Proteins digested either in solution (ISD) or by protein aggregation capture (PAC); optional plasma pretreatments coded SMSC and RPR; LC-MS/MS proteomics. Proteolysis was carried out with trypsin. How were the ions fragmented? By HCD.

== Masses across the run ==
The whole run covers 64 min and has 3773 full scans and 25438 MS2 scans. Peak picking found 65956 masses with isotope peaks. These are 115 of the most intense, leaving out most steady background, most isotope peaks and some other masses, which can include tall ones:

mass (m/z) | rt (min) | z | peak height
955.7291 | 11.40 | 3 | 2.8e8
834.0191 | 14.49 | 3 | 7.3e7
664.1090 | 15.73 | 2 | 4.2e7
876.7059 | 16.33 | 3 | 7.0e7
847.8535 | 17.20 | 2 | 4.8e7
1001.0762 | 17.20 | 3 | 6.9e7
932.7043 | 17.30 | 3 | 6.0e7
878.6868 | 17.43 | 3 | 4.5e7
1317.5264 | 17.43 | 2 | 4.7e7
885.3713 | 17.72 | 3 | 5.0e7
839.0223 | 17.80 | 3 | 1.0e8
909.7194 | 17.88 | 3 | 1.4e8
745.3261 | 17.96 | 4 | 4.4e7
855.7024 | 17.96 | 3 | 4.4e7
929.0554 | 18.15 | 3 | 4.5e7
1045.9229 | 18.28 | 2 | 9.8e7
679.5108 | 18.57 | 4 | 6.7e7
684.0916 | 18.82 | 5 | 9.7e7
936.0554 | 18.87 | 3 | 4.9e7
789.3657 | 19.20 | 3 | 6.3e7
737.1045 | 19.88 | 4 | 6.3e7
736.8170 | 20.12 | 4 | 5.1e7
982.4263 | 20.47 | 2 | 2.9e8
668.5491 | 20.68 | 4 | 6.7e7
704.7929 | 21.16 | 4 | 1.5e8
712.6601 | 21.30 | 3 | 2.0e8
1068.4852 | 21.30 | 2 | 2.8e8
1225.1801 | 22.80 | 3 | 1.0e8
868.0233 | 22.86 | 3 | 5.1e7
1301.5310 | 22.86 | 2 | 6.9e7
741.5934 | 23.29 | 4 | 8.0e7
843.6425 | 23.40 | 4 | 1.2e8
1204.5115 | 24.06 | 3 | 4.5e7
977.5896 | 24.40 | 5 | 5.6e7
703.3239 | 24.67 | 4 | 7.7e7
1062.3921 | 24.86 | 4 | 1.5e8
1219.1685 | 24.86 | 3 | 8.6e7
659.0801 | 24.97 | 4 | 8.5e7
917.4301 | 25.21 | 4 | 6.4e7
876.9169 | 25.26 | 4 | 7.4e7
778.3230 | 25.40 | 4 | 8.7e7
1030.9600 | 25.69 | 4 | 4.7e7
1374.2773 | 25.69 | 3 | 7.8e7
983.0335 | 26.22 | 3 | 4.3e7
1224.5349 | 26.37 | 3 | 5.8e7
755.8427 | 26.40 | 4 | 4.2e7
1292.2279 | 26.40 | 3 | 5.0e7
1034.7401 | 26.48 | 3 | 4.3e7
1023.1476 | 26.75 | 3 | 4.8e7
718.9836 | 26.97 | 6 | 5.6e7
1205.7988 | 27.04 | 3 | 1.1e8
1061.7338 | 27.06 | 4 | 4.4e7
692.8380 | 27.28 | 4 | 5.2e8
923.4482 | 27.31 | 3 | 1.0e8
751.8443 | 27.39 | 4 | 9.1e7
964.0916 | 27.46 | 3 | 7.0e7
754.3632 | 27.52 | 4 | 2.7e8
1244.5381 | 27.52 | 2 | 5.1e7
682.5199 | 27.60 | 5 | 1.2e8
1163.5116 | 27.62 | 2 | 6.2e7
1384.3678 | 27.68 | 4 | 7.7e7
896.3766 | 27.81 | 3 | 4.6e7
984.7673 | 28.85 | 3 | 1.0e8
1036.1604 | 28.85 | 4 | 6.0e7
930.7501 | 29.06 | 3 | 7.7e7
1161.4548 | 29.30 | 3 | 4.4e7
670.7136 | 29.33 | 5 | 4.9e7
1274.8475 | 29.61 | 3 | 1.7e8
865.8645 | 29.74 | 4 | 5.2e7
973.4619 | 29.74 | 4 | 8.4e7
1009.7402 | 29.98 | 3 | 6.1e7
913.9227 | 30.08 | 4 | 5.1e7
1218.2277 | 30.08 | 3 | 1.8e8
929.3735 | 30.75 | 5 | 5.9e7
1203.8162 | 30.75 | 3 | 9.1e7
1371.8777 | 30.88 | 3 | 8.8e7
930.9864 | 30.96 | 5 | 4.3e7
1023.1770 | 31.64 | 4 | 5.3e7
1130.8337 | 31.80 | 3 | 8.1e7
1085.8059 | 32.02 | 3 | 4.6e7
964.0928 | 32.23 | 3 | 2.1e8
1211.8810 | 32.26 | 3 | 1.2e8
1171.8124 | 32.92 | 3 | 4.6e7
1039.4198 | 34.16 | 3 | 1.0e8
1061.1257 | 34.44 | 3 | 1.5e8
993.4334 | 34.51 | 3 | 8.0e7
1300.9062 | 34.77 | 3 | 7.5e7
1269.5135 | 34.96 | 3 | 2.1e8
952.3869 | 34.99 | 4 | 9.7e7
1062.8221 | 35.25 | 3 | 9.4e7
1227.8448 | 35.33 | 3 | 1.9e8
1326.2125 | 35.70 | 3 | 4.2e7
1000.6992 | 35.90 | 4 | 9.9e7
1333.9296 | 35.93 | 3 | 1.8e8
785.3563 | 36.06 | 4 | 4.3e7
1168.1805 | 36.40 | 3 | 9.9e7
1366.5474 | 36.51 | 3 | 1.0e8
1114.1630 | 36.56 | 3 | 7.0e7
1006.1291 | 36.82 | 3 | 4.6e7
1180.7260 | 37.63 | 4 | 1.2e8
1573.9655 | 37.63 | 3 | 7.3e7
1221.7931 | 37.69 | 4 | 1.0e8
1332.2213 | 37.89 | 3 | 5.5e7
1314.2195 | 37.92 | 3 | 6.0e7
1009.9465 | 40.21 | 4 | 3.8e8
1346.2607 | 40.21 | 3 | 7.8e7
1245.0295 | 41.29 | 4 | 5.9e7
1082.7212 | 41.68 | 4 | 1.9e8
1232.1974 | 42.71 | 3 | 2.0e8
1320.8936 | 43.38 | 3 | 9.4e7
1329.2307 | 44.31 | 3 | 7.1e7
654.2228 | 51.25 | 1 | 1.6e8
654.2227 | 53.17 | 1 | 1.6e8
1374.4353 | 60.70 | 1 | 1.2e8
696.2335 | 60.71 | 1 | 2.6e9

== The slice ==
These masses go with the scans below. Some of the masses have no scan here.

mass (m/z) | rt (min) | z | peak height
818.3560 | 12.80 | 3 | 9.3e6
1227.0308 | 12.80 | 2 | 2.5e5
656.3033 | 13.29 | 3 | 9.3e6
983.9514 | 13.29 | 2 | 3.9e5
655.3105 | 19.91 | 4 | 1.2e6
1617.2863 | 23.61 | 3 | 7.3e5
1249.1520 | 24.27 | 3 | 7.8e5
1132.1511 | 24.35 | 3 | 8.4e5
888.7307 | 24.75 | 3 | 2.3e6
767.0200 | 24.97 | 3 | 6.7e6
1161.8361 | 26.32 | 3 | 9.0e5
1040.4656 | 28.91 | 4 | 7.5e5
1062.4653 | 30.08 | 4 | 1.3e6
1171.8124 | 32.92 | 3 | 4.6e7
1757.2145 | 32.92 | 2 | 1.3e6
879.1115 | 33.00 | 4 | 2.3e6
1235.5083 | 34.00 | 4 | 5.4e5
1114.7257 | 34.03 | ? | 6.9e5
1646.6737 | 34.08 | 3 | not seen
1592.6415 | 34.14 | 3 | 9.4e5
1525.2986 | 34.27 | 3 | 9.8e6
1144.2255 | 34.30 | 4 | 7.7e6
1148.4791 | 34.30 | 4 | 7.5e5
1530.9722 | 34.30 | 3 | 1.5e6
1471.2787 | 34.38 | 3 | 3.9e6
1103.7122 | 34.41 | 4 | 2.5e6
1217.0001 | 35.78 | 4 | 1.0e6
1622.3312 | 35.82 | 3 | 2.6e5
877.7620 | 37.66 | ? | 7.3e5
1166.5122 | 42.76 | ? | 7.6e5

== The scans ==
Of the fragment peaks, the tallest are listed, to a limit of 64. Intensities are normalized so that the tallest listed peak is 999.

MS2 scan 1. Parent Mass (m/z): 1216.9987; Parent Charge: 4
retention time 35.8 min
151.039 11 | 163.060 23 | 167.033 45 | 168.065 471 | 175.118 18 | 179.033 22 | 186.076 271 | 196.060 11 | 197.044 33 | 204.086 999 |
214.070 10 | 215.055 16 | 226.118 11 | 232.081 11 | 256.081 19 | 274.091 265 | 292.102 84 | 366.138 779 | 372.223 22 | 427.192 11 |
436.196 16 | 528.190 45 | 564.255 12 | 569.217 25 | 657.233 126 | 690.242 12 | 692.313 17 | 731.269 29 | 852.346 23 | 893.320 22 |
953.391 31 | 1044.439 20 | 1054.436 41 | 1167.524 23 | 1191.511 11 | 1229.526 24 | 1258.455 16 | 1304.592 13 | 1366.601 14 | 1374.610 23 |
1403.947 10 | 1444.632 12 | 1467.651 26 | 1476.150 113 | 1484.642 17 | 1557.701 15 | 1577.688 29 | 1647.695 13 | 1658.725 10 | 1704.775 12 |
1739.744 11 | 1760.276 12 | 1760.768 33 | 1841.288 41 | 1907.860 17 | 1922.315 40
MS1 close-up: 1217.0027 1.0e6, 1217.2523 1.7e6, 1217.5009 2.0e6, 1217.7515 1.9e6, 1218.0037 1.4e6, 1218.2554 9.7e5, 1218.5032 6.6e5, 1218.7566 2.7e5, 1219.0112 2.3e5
Ranking:
- DVGSC[Carbamidomethyl]PNSQVFLYN[Glycan:HexNAc5Hex5NeuAc1]LTTC[Carbamidomethyl]QQTC[Carbamidomethyl]R - good, 90%
Annotation: {"oxonium HexNAc-2H2O": 168.065, "y1": 175.118, "oxonium HexNAc-H2O": 186.076, "oxonium HexNAc": 204.086, "oxonium NeuAc-H2O": 274.091, "oxonium NeuAc": 292.102, "oxonium HexHexNAc": 366.138, "PNSQ internal": 427.192, "y3": 436.196, "oxonium Hex2HexNAc": 528.190, "y4": 564.255, "oxonium HexHexNAcNeuAc": 657.233, "y5": 692.313, "y6": 852.346, "y7": 953.391, "b10": 1044.439, "y8": 1054.436, "y9": 1167.524, "b11": 1191.511, "b12": 1304.592, "Y0²⁺": 1374.610, "y11": 1444.632, "b13": 1467.651, "Y1²⁺": 1476.150, "y12": 1557.701, "Y2²⁺": 1577.688, "Y3²⁺": 1658.725, "y13": 1704.775, "Y4²⁺": 1739.744}

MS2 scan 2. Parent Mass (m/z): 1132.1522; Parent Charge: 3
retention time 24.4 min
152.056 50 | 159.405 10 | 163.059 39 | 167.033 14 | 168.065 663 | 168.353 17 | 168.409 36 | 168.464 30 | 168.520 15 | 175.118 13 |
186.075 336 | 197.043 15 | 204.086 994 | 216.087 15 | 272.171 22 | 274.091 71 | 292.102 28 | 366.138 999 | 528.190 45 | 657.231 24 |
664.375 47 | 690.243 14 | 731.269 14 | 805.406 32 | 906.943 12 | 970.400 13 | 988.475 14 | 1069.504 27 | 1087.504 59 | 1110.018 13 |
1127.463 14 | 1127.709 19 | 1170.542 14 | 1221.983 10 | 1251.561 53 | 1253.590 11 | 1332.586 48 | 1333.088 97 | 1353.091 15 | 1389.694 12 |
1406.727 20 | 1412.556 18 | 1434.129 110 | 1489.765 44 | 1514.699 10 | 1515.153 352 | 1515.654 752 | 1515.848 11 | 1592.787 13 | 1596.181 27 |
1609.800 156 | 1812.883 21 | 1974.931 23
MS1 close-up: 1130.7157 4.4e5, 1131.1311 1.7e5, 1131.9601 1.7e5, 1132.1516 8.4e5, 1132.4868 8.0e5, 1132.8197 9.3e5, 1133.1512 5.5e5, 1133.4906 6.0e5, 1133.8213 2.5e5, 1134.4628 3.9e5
Ranking:
- GLNLTEDTYKPR plus an N-glycan near 1988 Da; its composition is open - good, 90%
Annotation: {"oxonium HexNAc-2H2O": 168.065, "y1": 175.118, "oxonium HexNAc-H2O": 186.075, "oxonium HexNAc": 204.086, "y2": 272.171, "oxonium HexHexNAc": 366.138, "oxonium Hex2HexNAc": 528.190, "y5": 664.375, "Y1²⁺": 805.406, "Y2²⁺": 906.943, "Y0": 1406.727, "Y1": 1609.800, "Y2": 1812.883, "Y3": 1974.931}

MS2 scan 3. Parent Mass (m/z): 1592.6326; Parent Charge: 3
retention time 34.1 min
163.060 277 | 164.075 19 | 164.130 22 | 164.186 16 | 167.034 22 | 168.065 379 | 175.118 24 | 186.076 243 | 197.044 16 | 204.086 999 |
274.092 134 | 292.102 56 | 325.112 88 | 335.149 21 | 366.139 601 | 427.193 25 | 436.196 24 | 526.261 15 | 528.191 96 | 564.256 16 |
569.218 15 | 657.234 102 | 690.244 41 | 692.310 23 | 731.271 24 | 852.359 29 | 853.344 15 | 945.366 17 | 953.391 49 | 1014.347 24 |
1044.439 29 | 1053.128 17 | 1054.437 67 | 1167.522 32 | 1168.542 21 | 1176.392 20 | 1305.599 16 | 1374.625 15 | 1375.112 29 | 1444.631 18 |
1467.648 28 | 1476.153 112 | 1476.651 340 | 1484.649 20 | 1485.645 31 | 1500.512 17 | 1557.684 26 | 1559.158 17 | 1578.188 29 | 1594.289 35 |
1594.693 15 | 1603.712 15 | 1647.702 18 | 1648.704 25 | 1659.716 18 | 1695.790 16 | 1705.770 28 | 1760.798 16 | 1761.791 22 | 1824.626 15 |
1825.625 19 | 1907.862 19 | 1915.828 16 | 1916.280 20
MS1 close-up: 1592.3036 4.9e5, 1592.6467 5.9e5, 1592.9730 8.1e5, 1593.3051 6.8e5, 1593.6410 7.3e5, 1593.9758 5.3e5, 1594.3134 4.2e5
Ranking: unknown

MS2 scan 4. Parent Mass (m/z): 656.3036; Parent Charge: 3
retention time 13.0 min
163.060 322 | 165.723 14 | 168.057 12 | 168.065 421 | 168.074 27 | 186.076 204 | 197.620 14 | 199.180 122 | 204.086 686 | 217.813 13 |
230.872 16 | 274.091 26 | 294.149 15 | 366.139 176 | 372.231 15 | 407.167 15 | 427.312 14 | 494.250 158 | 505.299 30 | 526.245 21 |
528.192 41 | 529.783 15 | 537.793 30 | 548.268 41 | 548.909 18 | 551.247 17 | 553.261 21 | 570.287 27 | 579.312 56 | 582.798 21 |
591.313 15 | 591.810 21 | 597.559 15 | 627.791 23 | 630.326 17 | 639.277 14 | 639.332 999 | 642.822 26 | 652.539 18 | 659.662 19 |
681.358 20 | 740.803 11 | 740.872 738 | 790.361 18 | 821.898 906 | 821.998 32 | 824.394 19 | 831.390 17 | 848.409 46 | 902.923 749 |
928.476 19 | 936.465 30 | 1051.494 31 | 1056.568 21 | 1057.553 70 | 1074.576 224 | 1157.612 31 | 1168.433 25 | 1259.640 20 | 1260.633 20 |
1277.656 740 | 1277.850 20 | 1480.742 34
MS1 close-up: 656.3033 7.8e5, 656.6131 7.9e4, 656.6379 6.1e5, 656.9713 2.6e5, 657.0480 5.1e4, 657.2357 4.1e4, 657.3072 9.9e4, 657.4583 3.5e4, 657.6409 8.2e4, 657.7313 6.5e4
Ranking:
- LIDNN[Glycan:HexNAc2Hex3]KTEK - good, 90%
Annotation: {"oxonium HexNAc-2H2O": 168.065, "oxonium HexNAc-H2O": 186.076, "a2": 199.180, "oxonium HexNAc": 204.086, "oxonium HexHexNAc": 366.139, "Y2³⁺": 494.250, "y4": 505.299, "oxonium Hex2HexNAc": 528.192, "Y0²⁺": 537.793, "Y3³⁺": 548.268, "b5-NH3": 553.261, "b5": 570.287, "Y1²⁺": 639.332, "b6-NH3": 681.358, "Y2²⁺": 740.872, "Y3²⁺": 821.898, "y7-NH3": 831.390, "y7": 848.409, "Y4²⁺": 902.923, "b8": 928.476, "Y0": 1074.576, "Y1": 1277.656, "Y2": 1480.742}

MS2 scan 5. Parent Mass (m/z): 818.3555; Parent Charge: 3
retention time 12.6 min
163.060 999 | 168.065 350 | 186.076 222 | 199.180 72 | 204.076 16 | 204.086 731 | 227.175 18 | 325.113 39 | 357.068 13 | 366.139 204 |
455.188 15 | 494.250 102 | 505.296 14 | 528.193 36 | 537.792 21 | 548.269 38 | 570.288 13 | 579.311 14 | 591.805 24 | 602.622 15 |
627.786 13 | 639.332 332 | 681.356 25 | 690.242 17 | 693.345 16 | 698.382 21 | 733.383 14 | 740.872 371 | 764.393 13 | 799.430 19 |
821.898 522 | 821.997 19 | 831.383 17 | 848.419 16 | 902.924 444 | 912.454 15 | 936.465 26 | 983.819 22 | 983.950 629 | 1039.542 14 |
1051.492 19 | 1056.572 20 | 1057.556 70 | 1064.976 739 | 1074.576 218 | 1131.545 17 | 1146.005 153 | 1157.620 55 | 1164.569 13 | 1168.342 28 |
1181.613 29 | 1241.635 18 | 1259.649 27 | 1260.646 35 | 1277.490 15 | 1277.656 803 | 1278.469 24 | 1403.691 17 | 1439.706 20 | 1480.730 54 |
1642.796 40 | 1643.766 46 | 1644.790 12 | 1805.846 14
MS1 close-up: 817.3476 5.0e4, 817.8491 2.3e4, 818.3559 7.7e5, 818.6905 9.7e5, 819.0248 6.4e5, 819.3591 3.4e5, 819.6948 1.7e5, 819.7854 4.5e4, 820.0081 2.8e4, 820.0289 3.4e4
Ranking:
- LIDNN[Glycan:HexNAc2Hex6]KTEK - good, 90%
Annotation: {"oxonium HexNAc-2H2O": 168.065, "oxonium HexNAc-H2O": 186.076, "a2": 199.180, "oxonium HexNAc": 204.086, "b2": 227.175, "oxonium HexHexNAc": 366.139, "Y2³⁺": 494.250, "y4": 505.296, "oxonium Hex2HexNAc": 528.193, "Y0²⁺": 537.792, "Y3³⁺": 548.269, "b5": 570.288, "Y1²⁺": 639.332, "b6-NH3": 681.356, "b6": 698.382, "y6": 733.383, "Y2²⁺": 740.872, "b7": 799.430, "Y3²⁺": 821.898, "y7-NH3": 831.383, "Y4²⁺": 902.924, "Y5²⁺": 983.950, "Y0": 1074.576, "Y1": 1277.656, "Y2": 1480.730, "Y3": 1642.796}

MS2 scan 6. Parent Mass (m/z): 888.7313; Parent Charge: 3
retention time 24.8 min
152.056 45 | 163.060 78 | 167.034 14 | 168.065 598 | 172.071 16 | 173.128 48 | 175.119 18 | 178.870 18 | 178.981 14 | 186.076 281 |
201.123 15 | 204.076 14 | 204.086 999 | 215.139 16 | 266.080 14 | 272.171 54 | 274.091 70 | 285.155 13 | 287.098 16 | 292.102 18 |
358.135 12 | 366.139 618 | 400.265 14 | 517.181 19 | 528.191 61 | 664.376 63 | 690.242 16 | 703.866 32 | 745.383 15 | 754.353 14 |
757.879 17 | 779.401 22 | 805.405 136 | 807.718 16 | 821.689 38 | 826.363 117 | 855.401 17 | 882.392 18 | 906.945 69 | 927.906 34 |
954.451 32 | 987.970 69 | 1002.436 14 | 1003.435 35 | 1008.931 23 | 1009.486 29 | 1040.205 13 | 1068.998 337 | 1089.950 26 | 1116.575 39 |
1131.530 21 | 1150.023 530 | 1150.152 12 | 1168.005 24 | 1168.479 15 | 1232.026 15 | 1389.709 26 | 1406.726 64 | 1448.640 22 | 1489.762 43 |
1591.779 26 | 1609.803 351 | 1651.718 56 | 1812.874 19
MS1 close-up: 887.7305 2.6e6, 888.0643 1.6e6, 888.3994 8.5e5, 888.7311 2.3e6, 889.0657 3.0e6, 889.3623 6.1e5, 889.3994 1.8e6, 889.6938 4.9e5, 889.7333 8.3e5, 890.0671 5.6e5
Ranking:
- GLNLTEDTYKPR, glycosylated (about 1257 Da of glycan, composition uncertain) - good, 90%
Annotation: {"oxonium HexNAc-2H2O": 168.065, "y1": 175.119, "oxonium HexNAc-H2O": 186.076, "oxonium HexNAc": 204.086, "LT internal": 215.139, "y2": 272.171, "b3": 285.155, "oxonium HexHexNAc": 366.139, "y3": 400.265, "oxonium Hex2HexNAc": 528.191, "y5": 664.376, "Y0²⁺": 703.866, "y6": 779.401, "Y1²⁺": 805.405, "Y2²⁺": 906.945, "Y3²⁺": 987.970, "y8": 1009.486, "Y4²⁺": 1068.998, "Y5²⁺": 1150.023, "Y0": 1406.726, "Y1": 1609.803, "Y2": 1812.874}

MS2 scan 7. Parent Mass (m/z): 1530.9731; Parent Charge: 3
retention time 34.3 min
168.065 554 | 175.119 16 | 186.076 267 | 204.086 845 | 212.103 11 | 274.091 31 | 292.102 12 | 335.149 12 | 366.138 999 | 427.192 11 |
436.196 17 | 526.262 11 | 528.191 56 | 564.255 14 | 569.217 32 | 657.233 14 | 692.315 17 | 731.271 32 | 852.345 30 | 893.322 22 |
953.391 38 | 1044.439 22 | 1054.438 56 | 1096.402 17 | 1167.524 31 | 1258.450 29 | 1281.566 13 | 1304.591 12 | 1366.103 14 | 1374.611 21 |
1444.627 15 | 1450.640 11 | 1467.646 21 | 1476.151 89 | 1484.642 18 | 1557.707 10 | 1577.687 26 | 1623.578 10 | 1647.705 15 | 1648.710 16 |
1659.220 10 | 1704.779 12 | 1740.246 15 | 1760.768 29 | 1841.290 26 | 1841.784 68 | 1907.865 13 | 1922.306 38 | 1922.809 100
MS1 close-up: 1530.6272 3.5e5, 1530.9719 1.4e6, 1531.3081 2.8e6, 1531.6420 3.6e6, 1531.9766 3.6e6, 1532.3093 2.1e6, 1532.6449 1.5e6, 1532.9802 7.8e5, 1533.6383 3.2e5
Ranking:
- DVGSC[Carbamidomethyl]PNSQVFLYNLTTC[Carbamidomethyl]QQTC[Carbamidomethyl]R, glycosylated (about 1841 Da of glycan, composition uncertain), taking the precursor as the M+2 isotope peak - good, 90%
Annotation: {"oxonium HexNAc-2H2O": 168.065, "y1": 175.119, "oxonium HexNAc-H2O": 186.076, "oxonium HexNAc": 204.086, "PN internal": 212.103, "oxonium NeuAc-H2O": 274.091, "oxonium NeuAc": 292.102, "y2": 335.149, "oxonium HexHexNAc": 366.138, "PNSQ internal": 427.192, "y3": 436.196, "PNSQV internal": 526.262, "oxonium Hex2HexNAc": 528.191, "y4": 564.255, "oxonium HexHexNAcNeuAc": 657.233, "y5": 692.315, "y6": 852.345, "y7": 953.391, "b10": 1044.439, "y8": 1054.438, "y9": 1167.524, "y10": 1281.566, "b12": 1304.591, "Y0²⁺": 1374.611, "y11": 1444.627, "b13-NH3": 1450.640, "b13": 1467.646, "Y1²⁺": 1476.151, "y12": 1557.707, "Y2²⁺": 1577.687, "y13": 1704.779}

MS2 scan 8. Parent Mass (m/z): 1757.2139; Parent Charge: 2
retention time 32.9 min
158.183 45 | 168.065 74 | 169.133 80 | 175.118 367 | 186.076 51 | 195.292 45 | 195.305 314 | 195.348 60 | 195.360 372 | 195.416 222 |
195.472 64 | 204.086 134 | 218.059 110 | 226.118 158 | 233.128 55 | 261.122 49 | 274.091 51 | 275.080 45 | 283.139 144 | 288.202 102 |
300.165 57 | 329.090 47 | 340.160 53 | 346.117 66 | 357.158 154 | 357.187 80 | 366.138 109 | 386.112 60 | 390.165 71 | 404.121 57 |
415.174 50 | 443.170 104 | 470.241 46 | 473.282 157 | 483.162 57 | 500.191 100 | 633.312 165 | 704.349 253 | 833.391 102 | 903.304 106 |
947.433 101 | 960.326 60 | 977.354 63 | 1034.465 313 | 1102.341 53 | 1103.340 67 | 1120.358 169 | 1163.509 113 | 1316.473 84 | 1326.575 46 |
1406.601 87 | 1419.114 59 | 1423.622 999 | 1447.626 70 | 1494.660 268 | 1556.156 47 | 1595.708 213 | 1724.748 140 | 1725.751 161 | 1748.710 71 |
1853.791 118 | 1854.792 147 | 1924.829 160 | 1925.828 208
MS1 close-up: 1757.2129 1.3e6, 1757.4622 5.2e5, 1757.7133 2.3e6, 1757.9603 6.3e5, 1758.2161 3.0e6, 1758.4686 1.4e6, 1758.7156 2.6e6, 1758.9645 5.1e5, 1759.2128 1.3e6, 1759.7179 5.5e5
Ranking:
- GC[Carbamidomethyl]GEGC[Carbamidomethyl]GPQGC[Carbamidomethyl]PVC[Carbamidomethyl]LAEETAPYESNEAC[Carbamidomethyl]GQLR - firm, 99%
Annotation: {"y1": 175.118, "b2": 218.059, "PQ internal": 226.118, "PY-CO internal": 233.128, "PY internal": 261.122, "b3": 275.080, "GPQ internal": 283.139, "y2": 288.202, "GPQG internal": 340.160, "QGC[Carbamidomethyl] internal": 346.117, "C[Carbamidomethyl]PV internal": 357.158, "b4-H2O": 386.112, "PYE internal": 390.165, "b4": 404.121, "C[Carbamidomethyl]GPQ internal": 443.170, "PVC[Carbamidomethyl]L internal": 470.241, "y4": 473.282, "y5": 633.312, "y6": 704.349, "y7": 833.391, "b9": 903.304, "y8": 947.433, "b10": 960.326, "y9": 1034.465, "b11-H2O": 1102.341, "b11-NH3": 1103.340, "b11": 1120.358, "y10": 1163.509, "b13": 1316.473, "y11": 1326.575, "y12-NH3": 1406.601, "y12": 1423.622, "y13": 1494.660, "y14": 1595.708, "y15": 1724.748, "y15 13C": 1725.751, "parent-NH3²⁺": 1748.710, "y16": 1853.791, "y16 13C": 1854.792, "y17": 1924.829, "y17 13C": 1925.828}

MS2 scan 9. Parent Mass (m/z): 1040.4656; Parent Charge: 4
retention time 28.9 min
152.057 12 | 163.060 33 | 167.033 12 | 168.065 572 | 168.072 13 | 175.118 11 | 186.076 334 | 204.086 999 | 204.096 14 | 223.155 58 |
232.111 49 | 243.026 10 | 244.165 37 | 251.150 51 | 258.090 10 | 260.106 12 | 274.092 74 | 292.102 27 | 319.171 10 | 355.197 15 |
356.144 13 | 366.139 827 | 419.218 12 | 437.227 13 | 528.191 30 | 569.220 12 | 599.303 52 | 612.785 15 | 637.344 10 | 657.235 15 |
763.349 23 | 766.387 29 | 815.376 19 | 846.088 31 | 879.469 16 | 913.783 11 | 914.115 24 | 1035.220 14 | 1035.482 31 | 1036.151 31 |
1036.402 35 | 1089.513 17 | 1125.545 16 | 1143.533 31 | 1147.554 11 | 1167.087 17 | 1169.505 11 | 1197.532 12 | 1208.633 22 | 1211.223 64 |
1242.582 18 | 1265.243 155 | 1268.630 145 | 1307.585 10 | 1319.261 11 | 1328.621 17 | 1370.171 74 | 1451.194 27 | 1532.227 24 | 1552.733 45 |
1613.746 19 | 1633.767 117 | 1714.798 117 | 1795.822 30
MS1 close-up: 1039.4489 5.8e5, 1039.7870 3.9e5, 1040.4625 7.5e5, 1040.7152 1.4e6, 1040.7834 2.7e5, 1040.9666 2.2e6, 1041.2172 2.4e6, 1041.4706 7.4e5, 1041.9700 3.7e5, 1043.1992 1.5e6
Ranking:
- HIWSLEISNKPNVSEPEEPK with an N-glycan of about 1826 Da, composition not settled - good, 90%
Annotation: {"oxonium HexNAc-2H2O": 168.065, "oxonium HexNAc-H2O": 186.076, "oxonium HexNAc": 204.086, "a2": 223.155, "y2": 244.165, "b2": 251.150, "y3-H2O": 355.197, "EPE internal": 356.144, "oxonium HexHexNAc": 366.139, "b3-H2O": 419.218, "b3": 437.227, "oxonium Hex2HexNAc": 528.191, "y5": 599.303, "b5": 637.344, "b6": 766.387, "y7": 815.376, "Y1³⁺": 846.088, "b7": 879.469, "Y2³⁺": 913.783, "Y2³⁺ 13C": 914.115, "y10": 1125.545, "Y0²⁺": 1167.087, "b10": 1208.633, "Y1²⁺": 1268.630, "Y2²⁺": 1370.171, "Y3²⁺": 1451.194, "Y4²⁺": 1532.227}

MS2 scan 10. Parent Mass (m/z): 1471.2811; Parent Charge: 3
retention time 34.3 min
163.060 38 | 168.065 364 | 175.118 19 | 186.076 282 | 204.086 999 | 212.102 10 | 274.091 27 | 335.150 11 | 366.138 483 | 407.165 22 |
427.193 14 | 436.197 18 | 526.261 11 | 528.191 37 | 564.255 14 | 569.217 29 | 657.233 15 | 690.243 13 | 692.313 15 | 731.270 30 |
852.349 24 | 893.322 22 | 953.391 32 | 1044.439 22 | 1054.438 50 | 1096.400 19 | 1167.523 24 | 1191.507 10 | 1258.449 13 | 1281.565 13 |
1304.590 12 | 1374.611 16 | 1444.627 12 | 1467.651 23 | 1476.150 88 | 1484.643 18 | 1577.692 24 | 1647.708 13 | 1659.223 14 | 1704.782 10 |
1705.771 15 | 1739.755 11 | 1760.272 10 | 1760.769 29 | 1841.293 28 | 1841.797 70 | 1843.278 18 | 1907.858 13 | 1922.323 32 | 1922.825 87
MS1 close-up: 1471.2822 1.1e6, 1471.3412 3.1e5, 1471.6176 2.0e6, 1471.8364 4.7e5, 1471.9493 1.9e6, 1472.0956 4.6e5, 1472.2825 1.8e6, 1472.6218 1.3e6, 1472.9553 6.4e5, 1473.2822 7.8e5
Ranking:
- DVGSC[Carbamidomethyl]PNSQVFLYN[Glycan:HexNAc5Hex4]LTTC[Carbamidomethyl]QQTC[Carbamidomethyl]R - good, 90%
Annotation: {"oxonium HexNAc-2H2O": 168.065, "y1": 175.118, "oxonium HexNAc-H2O": 186.076, "oxonium HexNAc": 204.086, "PN internal": 212.102, "y2": 335.150, "oxonium HexHexNAc": 366.138, "PNSQ internal": 427.193, "y3": 436.197, "PNSQV internal": 526.261, "oxonium Hex2HexNAc": 528.191, "y4": 564.255, "y5": 692.313, "y6": 852.349, "y7": 953.391, "b10": 1044.439, "y8": 1054.438, "y9": 1167.523, "b11": 1191.507, "y10": 1281.565, "b12": 1304.590, "Y0²⁺": 1374.611, "y11": 1444.627, "b13": 1467.651, "Y1²⁺": 1476.150, "Y2²⁺": 1577.692, "y13": 1704.782, "y13 13C": 1705.771, "Y4²⁺": 1739.755}

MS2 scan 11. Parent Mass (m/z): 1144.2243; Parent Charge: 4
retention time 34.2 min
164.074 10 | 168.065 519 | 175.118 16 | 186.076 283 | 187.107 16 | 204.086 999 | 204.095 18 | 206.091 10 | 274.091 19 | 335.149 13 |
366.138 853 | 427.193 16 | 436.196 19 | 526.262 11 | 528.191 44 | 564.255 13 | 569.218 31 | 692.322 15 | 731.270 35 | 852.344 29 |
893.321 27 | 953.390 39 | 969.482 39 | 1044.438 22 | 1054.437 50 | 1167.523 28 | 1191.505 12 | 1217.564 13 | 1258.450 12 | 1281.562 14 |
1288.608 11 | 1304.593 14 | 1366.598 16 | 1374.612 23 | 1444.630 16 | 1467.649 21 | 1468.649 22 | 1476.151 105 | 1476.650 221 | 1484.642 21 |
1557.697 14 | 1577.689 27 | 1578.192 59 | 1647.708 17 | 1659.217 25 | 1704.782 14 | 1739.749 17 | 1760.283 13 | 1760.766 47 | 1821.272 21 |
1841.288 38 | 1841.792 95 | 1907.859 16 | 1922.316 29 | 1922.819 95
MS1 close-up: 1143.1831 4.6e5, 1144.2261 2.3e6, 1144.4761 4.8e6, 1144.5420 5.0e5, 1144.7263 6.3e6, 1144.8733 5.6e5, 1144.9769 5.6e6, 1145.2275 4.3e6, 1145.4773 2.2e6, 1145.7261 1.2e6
Ranking:
- DVGSC[Carbamidomethyl]PNSQVFLYN[Glycan:HexNAc5Hex5]LTTC[Carbamidomethyl]QQTC[Carbamidomethyl]R - good, 90%
Annotation: {"oxonium HexNAc-2H2O": 168.065, "y1": 175.118, "oxonium HexNAc-H2O": 186.076, "a2": 187.107, "oxonium HexNAc": 204.086, "y2": 335.149, "oxonium HexHexNAc": 366.138, "PNSQ internal": 427.193, "y3": 436.196, "PNSQV internal": 526.262, "oxonium Hex2HexNAc": 528.191, "y4": 564.255, "y6": 852.344, "y7": 953.390, "b10": 1044.438, "y8": 1054.437, "y9": 1167.523, "b11": 1191.505, "y10": 1281.562, "b12": 1304.593, "Y0²⁺": 1374.612, "y11": 1444.630, "b13": 1467.649, "b13 13C": 1468.649, "Y1²⁺": 1476.151, "Y1²⁺ 13C": 1476.650, "Y2²⁺": 1577.689, "Y2²⁺ 13C": 1578.192, "y13": 1704.782, "Y4²⁺": 1739.749}

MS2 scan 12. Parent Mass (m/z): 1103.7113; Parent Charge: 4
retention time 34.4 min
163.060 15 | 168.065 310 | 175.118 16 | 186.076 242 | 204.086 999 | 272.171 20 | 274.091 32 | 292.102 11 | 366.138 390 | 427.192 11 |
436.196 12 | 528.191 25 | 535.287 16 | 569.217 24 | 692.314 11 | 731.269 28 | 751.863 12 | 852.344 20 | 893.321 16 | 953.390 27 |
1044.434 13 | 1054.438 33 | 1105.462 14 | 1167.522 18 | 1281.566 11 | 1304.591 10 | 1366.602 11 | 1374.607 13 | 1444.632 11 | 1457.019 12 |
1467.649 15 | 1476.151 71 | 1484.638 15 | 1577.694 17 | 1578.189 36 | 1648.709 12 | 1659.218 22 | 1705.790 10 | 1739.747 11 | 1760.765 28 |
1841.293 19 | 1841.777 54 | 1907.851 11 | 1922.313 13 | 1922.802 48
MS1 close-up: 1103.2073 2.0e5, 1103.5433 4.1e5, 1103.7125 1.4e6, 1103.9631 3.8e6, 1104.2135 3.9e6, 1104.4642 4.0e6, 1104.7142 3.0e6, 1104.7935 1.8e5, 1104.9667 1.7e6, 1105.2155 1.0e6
Ranking:
- DVGSC[Carbamidomethyl]PNSQVFLYNLTTC[Carbamidomethyl]QQTC[Carbamidomethyl]R with an N-glycan of about 1664 Da, composition not settled - good, 90%
Annotation: {"oxonium HexNAc-2H2O": 168.065, "y1": 175.118, "oxonium HexNAc-H2O": 186.076, "oxonium HexNAc": 204.086, "oxonium HexHexNAc": 366.138, "PNSQ internal": 427.192, "y3": 436.196, "oxonium Hex2HexNAc": 528.191, "y5": 692.314, "y6": 852.344, "y7": 953.390, "b10": 1044.434, "y8": 1054.438, "y9": 1167.522, "y10": 1281.566, "b12": 1304.591, "Y0²⁺": 1374.607, "y11": 1444.632, "b13": 1467.649, "Y1²⁺": 1476.151, "Y2²⁺": 1577.694, "Y2²⁺ 13C": 1578.189, "Y4²⁺": 1739.747}

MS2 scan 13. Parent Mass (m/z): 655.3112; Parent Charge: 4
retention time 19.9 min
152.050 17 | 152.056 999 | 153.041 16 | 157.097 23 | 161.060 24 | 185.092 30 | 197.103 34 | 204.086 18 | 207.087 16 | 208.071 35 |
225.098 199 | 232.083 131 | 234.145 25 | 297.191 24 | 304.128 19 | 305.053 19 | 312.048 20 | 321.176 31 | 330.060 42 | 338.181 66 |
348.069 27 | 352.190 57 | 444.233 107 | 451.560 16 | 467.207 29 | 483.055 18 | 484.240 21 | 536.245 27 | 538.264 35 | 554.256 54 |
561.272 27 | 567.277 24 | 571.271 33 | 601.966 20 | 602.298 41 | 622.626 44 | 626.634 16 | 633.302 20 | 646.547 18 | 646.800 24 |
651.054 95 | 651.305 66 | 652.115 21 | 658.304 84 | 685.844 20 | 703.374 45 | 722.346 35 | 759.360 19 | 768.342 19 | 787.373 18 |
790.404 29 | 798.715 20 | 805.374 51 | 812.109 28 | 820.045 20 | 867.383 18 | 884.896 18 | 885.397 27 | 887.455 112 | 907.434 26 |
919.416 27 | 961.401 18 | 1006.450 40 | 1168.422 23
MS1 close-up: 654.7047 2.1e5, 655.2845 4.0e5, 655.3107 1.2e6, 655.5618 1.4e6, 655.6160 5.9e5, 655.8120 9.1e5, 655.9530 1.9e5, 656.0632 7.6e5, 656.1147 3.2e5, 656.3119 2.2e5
Ranking:
- SHLSEPAKPAHSQNQSNFSSYSSK - firm, 99%
Annotation: {"a2": 197.103, "b2-H2O": 207.087, "b2": 225.098, "y2": 234.145, "PAK internal": 297.191, "y3": 321.176, "b3": 338.181, "y4": 484.240, "b5-H2O": 536.245, "b15³⁺": 538.264, "b5": 554.256, "b16³⁺": 567.277, "y5": 571.271, "b6-H2O": 633.302, "parent-NH3⁴⁺": 651.054, "b6": 651.305, "y6": 658.304, "b13²⁺": 685.844, "b7": 722.346, "y22³⁺": 798.715, "y7": 805.374, "y16²⁺": 884.896, "y16²⁺ 13C": 885.397, "b17²⁺": 907.434, "y8": 919.416, "y9": 1006.450}

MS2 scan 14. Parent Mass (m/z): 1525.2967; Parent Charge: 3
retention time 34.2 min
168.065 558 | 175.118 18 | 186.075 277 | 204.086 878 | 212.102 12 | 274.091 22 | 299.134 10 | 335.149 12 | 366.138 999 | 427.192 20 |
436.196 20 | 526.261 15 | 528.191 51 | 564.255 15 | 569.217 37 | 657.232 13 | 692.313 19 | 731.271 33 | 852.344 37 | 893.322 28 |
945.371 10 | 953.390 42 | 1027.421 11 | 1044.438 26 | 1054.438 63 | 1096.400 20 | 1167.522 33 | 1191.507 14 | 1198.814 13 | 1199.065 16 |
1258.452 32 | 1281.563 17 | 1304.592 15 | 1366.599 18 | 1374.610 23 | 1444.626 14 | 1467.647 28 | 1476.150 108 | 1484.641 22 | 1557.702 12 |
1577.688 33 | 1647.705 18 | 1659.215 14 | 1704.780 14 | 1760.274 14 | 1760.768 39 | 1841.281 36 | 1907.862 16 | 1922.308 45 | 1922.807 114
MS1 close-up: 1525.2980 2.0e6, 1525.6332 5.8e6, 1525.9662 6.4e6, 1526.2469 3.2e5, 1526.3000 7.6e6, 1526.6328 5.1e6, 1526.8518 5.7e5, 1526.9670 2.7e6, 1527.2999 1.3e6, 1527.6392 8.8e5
Ranking:
- DVGSC[Carbamidomethyl]PNSQVFLYN[Glycan:HexNAc5Hex5]LTTC[Carbamidomethyl]QQTC[Carbamidomethyl]R - good, 90%
Annotation: {"oxonium HexNAc-2H2O": 168.065, "y1": 175.118, "oxonium HexNAc-H2O": 186.075, "oxonium HexNAc": 204.086, "PN internal": 212.102, "PNS internal": 299.134, "y2": 335.149, "oxonium HexHexNAc": 366.138, "PNSQ internal": 427.192, "y3": 436.196, "PNSQV internal": 526.261, "oxonium Hex2HexNAc": 528.191, "y4": 564.255, "y5": 692.313, "y6": 852.344, "b9": 945.371, "y7": 953.390, "b10-NH3": 1027.421, "b10": 1044.438, "y8": 1054.438, "y9": 1167.522, "b11": 1191.507, "y10": 1281.563, "b12": 1304.592, "Y0²⁺": 1374.610, "y11": 1444.626, "b13": 1467.647, "Y1²⁺": 1476.150, "y12": 1557.702, "Y2²⁺": 1577.688, "y13": 1704.780}

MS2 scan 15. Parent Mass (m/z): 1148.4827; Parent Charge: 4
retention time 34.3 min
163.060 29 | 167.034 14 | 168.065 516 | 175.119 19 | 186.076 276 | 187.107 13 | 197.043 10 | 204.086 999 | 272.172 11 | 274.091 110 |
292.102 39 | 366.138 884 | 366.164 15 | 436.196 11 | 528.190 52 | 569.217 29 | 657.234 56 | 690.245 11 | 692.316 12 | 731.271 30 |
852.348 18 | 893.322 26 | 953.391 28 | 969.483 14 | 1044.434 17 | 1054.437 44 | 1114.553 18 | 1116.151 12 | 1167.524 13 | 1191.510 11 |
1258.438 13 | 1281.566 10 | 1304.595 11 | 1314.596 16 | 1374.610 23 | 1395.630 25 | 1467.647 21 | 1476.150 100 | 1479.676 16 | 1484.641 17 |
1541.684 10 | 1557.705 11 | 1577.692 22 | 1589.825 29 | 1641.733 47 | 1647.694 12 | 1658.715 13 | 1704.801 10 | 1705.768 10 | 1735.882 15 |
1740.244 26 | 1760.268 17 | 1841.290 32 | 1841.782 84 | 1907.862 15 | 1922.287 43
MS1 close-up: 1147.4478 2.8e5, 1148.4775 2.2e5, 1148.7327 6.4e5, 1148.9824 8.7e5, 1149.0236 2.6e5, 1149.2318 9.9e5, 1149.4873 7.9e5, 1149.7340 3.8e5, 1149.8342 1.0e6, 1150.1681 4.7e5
Ranking:
- DVGSC[Carbamidomethyl]PNSQVFLYNLTTC[Carbamidomethyl]QQTC[Carbamidomethyl]R with an N-glycan of about 1841 Da, composition not settled, taking the precursor as the M+2 isotope peak - good, 90%
Annotation: {"oxonium HexNAc-2H2O": 168.065, "y1": 175.119, "oxonium HexNAc-H2O": 186.076, "a2": 187.107, "oxonium HexNAc": 204.086, "oxonium NeuAc-H2O": 274.091, "oxonium NeuAc": 292.102, "oxonium HexHexNAc": 366.138, "y3": 436.196, "oxonium Hex2HexNAc": 528.190, "oxonium HexHexNAcNeuAc": 657.234, "y5": 692.316, "y6": 852.348, "y7": 953.391, "b10": 1044.434, "y8": 1054.437, "y9": 1167.524, "b11": 1191.510, "y10": 1281.566, "b12": 1304.595, "Y0²⁺": 1374.610, "b13": 1467.647, "Y1²⁺": 1476.150, "y12": 1557.705, "Y2²⁺": 1577.692, "Y3²⁺": 1658.715, "y13": 1704.801}

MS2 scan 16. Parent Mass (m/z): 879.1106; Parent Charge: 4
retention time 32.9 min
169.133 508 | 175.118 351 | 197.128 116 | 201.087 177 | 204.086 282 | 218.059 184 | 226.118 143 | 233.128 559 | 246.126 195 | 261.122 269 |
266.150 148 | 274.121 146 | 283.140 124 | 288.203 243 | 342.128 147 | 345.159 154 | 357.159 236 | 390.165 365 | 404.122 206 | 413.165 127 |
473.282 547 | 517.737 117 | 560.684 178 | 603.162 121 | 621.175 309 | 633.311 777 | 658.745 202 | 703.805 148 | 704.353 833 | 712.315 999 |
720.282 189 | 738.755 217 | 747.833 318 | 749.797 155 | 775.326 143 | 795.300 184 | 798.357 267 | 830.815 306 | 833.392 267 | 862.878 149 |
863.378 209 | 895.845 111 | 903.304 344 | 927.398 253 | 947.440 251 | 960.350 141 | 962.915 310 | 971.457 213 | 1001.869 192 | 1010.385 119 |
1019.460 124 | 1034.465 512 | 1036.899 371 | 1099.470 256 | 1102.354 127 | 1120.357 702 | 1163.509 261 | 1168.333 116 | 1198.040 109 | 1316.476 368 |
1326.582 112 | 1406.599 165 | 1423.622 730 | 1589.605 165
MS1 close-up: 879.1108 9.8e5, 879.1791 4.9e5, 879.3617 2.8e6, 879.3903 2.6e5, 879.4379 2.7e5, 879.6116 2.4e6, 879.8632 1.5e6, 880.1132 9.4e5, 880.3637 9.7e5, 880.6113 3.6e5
The same neutral mass as scan 8, at another charge and at about the same time. The peaks in common include that scan's y5, y6, y7, y8, y9, y10, y11 and y12.
Ranking:
- GC[Carbamidomethyl]GEGC[Carbamidomethyl]GPQGC[Carbamidomethyl]PVC[Carbamidomethyl]LAEETAPYESNEAC[Carbamidomethyl]GQLR - firm, 99%
Annotation: {"PV-CO internal": 169.133, "y1": 175.118, "PV internal": 197.128, "AE internal": 201.087, "b2": 218.059, "PQ internal": 226.118, "PY-CO internal": 233.128, "C[Carbamidomethyl]L-CO internal": 246.126, "PY internal": 261.122, "C[Carbamidomethyl]L internal": 274.121, "GPQ internal": 283.140, "y2": 288.203, "C[Carbamidomethyl]LA internal": 345.159, "C[Carbamidomethyl]PV internal": 357.159, "PYE internal": 390.165, "b4": 404.122, "y4": 473.282, "y9²⁺": 517.737, "b6-H2O": 603.162, "b6": 621.175, "y5": 633.311, "y12-NH3²⁺": 703.805, "y6": 704.353, "y12²⁺": 712.315, "PYESNE internal": 720.282, "y13²⁺": 747.833, "y14²⁺": 798.357, "y7": 833.392, "y15²⁺": 862.878, "y15²⁺ 13C": 863.378, "b9": 903.304, "y16²⁺": 927.398, "y8": 947.440, "y17²⁺": 962.915, "y18²⁺": 1019.460, "y9": 1034.465, "y19²⁺": 1099.470, "b11-H2O": 1102.354, "b11": 1120.357, "y10": 1163.509, "b13": 1316.476, "y11": 1326.582, "y12-NH3": 1406.599, "y12": 1423.622, "b15": 1589.605}

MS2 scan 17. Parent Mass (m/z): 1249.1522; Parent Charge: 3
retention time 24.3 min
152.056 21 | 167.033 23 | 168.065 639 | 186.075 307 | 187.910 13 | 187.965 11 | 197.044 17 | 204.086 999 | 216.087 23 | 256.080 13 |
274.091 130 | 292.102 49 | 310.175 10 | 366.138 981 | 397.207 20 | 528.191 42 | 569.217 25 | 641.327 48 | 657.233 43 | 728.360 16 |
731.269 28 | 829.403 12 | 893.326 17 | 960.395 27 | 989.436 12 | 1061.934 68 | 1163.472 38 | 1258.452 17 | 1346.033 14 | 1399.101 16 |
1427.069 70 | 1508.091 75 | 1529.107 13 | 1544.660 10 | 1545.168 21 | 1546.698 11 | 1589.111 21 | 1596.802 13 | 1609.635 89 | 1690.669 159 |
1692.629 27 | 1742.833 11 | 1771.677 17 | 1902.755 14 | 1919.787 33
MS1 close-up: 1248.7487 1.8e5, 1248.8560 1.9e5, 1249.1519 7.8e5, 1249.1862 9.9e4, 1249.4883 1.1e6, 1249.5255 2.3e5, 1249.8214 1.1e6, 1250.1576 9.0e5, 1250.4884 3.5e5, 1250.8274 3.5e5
Ranking:
- NPC[Carbamidomethyl]TSEQNC[Carbamidomethyl]TSPFSYK, glycosylated (about 1826 Da of glycan, composition uncertain) - good, 90%
Annotation: {"oxonium HexNAc-2H2O": 168.065, "oxonium HexNAc-H2O": 186.075, "oxonium HexNAc": 204.086, "y2": 310.175, "oxonium HexHexNAc": 366.138, "y3": 397.207, "oxonium Hex2HexNAc": 528.191, "y5": 641.327, "y6": 728.360, "y7": 829.403, "Y0²⁺": 960.395, "y8": 989.436, "Y1²⁺": 1061.934, "Y2²⁺": 1163.472, "y14-H2O": 1690.669, "Y0": 1919.787}

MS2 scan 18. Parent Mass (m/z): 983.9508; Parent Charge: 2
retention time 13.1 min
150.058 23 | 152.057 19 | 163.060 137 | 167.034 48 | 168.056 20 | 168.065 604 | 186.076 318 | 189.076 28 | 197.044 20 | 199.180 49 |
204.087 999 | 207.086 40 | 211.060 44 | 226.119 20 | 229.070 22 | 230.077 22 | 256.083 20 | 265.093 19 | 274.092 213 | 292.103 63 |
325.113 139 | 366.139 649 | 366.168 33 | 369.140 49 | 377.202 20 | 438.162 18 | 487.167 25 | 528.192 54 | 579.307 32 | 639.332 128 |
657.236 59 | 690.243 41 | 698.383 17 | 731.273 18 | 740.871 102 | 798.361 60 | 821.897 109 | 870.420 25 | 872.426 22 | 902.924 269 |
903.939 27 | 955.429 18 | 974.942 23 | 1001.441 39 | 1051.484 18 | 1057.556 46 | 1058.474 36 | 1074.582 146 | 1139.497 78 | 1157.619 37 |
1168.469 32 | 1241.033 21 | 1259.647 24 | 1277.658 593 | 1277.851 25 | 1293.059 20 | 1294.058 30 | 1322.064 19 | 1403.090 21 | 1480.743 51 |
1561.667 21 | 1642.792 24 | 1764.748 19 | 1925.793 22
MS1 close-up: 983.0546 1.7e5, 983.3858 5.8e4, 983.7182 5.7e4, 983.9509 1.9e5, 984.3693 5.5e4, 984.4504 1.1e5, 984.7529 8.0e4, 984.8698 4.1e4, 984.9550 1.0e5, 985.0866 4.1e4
Ranking: unknown

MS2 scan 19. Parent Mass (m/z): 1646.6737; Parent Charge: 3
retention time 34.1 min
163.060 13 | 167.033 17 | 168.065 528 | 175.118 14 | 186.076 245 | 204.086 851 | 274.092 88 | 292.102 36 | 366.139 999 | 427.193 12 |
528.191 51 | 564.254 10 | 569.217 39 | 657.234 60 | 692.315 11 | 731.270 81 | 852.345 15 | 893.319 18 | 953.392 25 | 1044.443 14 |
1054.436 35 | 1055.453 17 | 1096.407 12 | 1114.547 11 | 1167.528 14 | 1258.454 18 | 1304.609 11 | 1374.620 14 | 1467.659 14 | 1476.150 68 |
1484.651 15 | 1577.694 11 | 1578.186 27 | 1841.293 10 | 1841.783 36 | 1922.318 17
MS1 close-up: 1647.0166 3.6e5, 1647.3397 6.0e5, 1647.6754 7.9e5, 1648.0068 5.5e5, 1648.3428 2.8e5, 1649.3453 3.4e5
Ranking:
- DVGSC[Carbamidomethyl]PNSQVFLYNLTTC[Carbamidomethyl]QQTC[Carbamidomethyl]R carrying about 2190 Da of N-glycan of unsettled composition - good, 90%
Annotation: {"oxonium HexNAc-2H2O": 168.065, "y1": 175.118, "oxonium HexNAc-H2O": 186.076, "oxonium HexNAc": 204.086, "oxonium NeuAc-H2O": 274.092, "oxonium NeuAc": 292.102, "oxonium HexHexNAc": 366.139, "PNSQ internal": 427.193, "oxonium Hex2HexNAc": 528.191, "y4": 564.254, "oxonium HexHexNAcNeuAc": 657.234, "y5": 692.315, "y6": 852.345, "y7": 953.392, "b10": 1044.443, "y8": 1054.436, "y9": 1167.528, "b12": 1304.609, "Y0²⁺": 1374.620, "b13": 1467.659, "Y1²⁺": 1476.150, "Y2²⁺": 1577.694, "Y2²⁺ 13C": 1578.186}

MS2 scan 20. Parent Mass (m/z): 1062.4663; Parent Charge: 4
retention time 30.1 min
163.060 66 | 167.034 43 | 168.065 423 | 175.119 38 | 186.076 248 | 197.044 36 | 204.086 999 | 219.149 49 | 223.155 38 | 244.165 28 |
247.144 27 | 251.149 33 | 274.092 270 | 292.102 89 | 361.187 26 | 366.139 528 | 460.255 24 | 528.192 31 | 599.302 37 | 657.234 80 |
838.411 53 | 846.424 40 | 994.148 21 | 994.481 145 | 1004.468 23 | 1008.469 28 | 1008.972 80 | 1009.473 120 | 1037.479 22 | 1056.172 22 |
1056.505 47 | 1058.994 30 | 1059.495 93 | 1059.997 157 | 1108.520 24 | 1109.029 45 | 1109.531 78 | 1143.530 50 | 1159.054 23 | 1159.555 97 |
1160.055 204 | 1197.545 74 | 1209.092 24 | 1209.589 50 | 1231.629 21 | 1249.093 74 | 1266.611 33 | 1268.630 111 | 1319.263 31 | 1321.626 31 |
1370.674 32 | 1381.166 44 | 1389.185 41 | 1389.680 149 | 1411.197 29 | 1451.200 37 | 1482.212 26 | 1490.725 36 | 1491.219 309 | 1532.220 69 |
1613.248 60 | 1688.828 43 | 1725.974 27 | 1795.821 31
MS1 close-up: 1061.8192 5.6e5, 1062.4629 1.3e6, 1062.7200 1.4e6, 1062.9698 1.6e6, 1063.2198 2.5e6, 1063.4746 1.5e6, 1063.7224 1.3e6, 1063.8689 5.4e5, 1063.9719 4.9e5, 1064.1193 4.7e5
Ranking: no reliable match

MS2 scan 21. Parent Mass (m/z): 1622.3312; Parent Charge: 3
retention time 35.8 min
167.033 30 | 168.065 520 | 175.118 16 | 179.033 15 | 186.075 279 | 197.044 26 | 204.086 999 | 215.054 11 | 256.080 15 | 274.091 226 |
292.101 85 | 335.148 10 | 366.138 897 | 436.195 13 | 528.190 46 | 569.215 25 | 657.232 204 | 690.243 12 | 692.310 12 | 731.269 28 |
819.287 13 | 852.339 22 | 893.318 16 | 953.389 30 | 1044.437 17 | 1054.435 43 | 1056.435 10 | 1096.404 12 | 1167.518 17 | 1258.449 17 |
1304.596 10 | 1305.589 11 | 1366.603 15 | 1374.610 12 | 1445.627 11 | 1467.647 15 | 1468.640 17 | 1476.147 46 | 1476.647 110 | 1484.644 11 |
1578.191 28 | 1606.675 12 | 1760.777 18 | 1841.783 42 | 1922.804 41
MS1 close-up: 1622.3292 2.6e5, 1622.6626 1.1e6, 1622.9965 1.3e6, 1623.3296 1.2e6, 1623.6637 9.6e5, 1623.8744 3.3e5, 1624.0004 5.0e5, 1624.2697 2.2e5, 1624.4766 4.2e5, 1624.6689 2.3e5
Ranking:
- DVGSC[Carbamidomethyl]PNSQVFLYN[Glycan:HexNAc5Hex5NeuAc1]LTTC[Carbamidomethyl]QQTC[Carbamidomethyl]R - good, 90%
Annotation: {"oxonium HexNAc-2H2O": 168.065, "y1": 175.118, "oxonium HexNAc-H2O": 186.075, "oxonium HexNAc": 204.086, "oxonium NeuAc-H2O": 274.091, "oxonium NeuAc": 292.101, "y2": 335.148, "oxonium HexHexNAc": 366.138, "y3": 436.195, "oxonium Hex2HexNAc": 528.190, "oxonium HexHexNAcNeuAc": 657.232, "y5": 692.310, "y6": 852.339, "y7": 953.389, "b10": 1044.437, "y8": 1054.435, "y9": 1167.518, "b12": 1304.596, "b12 13C": 1305.589, "Y0²⁺": 1374.610, "b13": 1467.647, "b13 13C": 1468.640, "Y1²⁺": 1476.147, "Y1²⁺ 13C": 1476.647}

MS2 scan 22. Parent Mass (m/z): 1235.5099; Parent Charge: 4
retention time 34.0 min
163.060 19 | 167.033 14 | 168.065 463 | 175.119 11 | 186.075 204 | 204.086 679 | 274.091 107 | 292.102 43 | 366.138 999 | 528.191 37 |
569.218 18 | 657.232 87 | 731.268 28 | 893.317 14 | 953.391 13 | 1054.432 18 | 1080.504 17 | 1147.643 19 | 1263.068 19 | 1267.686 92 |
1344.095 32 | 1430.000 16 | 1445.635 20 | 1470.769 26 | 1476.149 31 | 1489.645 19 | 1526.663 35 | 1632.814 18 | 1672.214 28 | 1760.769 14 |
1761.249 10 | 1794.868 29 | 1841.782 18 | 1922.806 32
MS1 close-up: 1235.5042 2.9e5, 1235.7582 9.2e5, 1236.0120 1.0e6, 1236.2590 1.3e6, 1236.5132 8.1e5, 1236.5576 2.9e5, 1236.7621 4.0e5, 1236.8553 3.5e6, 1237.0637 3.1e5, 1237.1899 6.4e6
Ranking: none found

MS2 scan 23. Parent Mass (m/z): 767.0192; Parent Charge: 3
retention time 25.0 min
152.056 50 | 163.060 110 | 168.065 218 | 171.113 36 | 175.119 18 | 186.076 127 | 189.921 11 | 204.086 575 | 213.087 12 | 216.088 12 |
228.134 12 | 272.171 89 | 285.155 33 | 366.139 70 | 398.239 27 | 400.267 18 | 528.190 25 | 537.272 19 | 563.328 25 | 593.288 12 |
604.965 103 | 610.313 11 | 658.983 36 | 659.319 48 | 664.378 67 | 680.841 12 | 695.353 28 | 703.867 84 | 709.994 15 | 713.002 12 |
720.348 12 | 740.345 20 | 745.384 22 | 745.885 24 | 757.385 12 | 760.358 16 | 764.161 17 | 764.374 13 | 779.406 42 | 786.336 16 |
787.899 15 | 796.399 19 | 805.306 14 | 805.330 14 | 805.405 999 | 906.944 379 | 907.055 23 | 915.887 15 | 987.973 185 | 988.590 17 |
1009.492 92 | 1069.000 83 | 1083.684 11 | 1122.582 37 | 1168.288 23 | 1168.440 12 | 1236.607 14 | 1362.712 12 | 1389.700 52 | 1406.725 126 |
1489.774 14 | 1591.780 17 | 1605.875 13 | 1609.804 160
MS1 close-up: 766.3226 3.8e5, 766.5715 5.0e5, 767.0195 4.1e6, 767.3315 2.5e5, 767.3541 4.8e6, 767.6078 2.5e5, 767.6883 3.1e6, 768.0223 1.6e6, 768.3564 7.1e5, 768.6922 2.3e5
Ranking:
- GLN[Glycan:HexNAc2Hex3]LTEDTYKPR - good, 90%
Annotation: {"oxonium HexNAc-2H2O": 168.065, "b2": 171.113, "y1": 175.119, "oxonium HexNAc-H2O": 186.076, "oxonium HexNAc": 204.086, "LN internal": 228.134, "y2": 272.171, "b3": 285.155, "oxonium HexHexNAc": 366.139, "b4": 398.239, "y3": 400.267, "oxonium Hex2HexNAc": 528.190, "Y1³⁺": 537.272, "y4": 563.328, "Y2³⁺": 604.965, "b6-H2O": 610.313, "Y3³⁺": 658.983, "Y3³⁺ 13C": 659.319, "y5": 664.378, "Y0²⁺": 703.867, "Y4³⁺": 713.002, "y6": 779.406, "Y1²⁺": 805.405, "Y2²⁺": 906.944, "Y3²⁺": 987.973, "y8": 1009.492, "Y4²⁺": 1069.000, "y9": 1122.582, "y10": 1236.607, "Y0": 1406.725, "Y1": 1609.804}

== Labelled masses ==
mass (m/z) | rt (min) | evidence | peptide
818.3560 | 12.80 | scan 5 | LIDNN[Glycan:HexNAc2Hex6]KTEK
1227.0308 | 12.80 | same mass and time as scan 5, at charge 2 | LIDNN[Glycan:HexNAc2Hex6]KTEK
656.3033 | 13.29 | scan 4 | LIDNN[Glycan:HexNAc2Hex3]KTEK
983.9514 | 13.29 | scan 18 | unknown
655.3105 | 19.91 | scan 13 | SHLSEPAKPAHSQNQSNFSSYSSK
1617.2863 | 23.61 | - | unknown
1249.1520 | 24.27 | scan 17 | NPC[Carbamidomethyl]TSEQNC[Carbamidomethyl]TSPFSYK plus an N-glycan near 1826 Da; its composition is open
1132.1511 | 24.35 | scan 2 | GLNLTEDTYKPR with an N-glycan of about 1988 Da, composition not settled
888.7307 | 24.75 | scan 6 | GLNLTEDTYKPR carrying about 1257 Da of N-glycan of unsettled composition
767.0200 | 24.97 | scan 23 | GLN[Glycan:HexNAc2Hex3]LTEDTYKPR
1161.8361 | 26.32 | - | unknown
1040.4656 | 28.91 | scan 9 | HIWSLEISNKPNVSEPEEPK carrying about 1826 Da of N-glycan of unsettled composition
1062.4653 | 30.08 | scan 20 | unknown
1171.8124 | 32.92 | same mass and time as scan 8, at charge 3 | GC[Carbamidomethyl]GEGC[Carbamidomethyl]GPQGC[Carbamidomethyl]PVC[Carbamidomethyl]LAEETAPYESNEAC[Carbamidomethyl]GQLR
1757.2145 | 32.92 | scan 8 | GC[Carbamidomethyl]GEGC[Carbamidomethyl]GPQGC[Carbamidomethyl]PVC[Carbamidomethyl]LAEETAPYESNEAC[Carbamidomethyl]GQLR
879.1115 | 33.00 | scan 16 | GC[Carbamidomethyl]GEGC[Carbamidomethyl]GPQGC[Carbamidomethyl]PVC[Carbamidomethyl]LAEETAPYESNEAC[Carbamidomethyl]GQLR
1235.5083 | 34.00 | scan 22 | unknown
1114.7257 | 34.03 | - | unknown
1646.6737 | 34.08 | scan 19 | DVGSC[Carbamidomethyl]PNSQVFLYNLTTC[Carbamidomethyl]QQTC[Carbamidomethyl]R plus an N-glycan near 2190 Da; its composition is open
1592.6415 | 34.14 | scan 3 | unknown
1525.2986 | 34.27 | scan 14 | DVGSC[Carbamidomethyl]PNSQVFLYN[Glycan:HexNAc5Hex5]LTTC[Carbamidomethyl]QQTC[Carbamidomethyl]R
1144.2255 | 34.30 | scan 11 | DVGSC[Carbamidomethyl]PNSQVFLYN[Glycan:HexNAc5Hex5]LTTC[Carbamidomethyl]QQTC[Carbamidomethyl]R
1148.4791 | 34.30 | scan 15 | DVGSC[Carbamidomethyl]PNSQVFLYNLTTC[Carbamidomethyl]QQTC[Carbamidomethyl]R carrying about 1841 Da of N-glycan of unsettled composition, taking the precursor as the M+2 isotope peak
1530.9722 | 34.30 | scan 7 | DVGSC[Carbamidomethyl]PNSQVFLYNLTTC[Carbamidomethyl]QQTC[Carbamidomethyl]R, glycosylated (about 1841 Da of glycan, composition uncertain), taking the precursor as the M+2 isotope peak
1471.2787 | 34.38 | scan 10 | DVGSC[Carbamidomethyl]PNSQVFLYN[Glycan:HexNAc5Hex4]LTTC[Carbamidomethyl]QQTC[Carbamidomethyl]R
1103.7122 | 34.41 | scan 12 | DVGSC[Carbamidomethyl]PNSQVFLYNLTTC[Carbamidomethyl]QQTC[Carbamidomethyl]R carrying about 1664 Da of N-glycan of unsettled composition
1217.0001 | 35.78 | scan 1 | DVGSC[Carbamidomethyl]PNSQVFLYN[Glycan:HexNAc5Hex5NeuAc1]LTTC[Carbamidomethyl]QQTC[Carbamidomethyl]R
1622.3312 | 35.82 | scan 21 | DVGSC[Carbamidomethyl]PNSQVFLYN[Glycan:HexNAc5Hex5NeuAc1]LTTC[Carbamidomethyl]QQTC[Carbamidomethyl]R
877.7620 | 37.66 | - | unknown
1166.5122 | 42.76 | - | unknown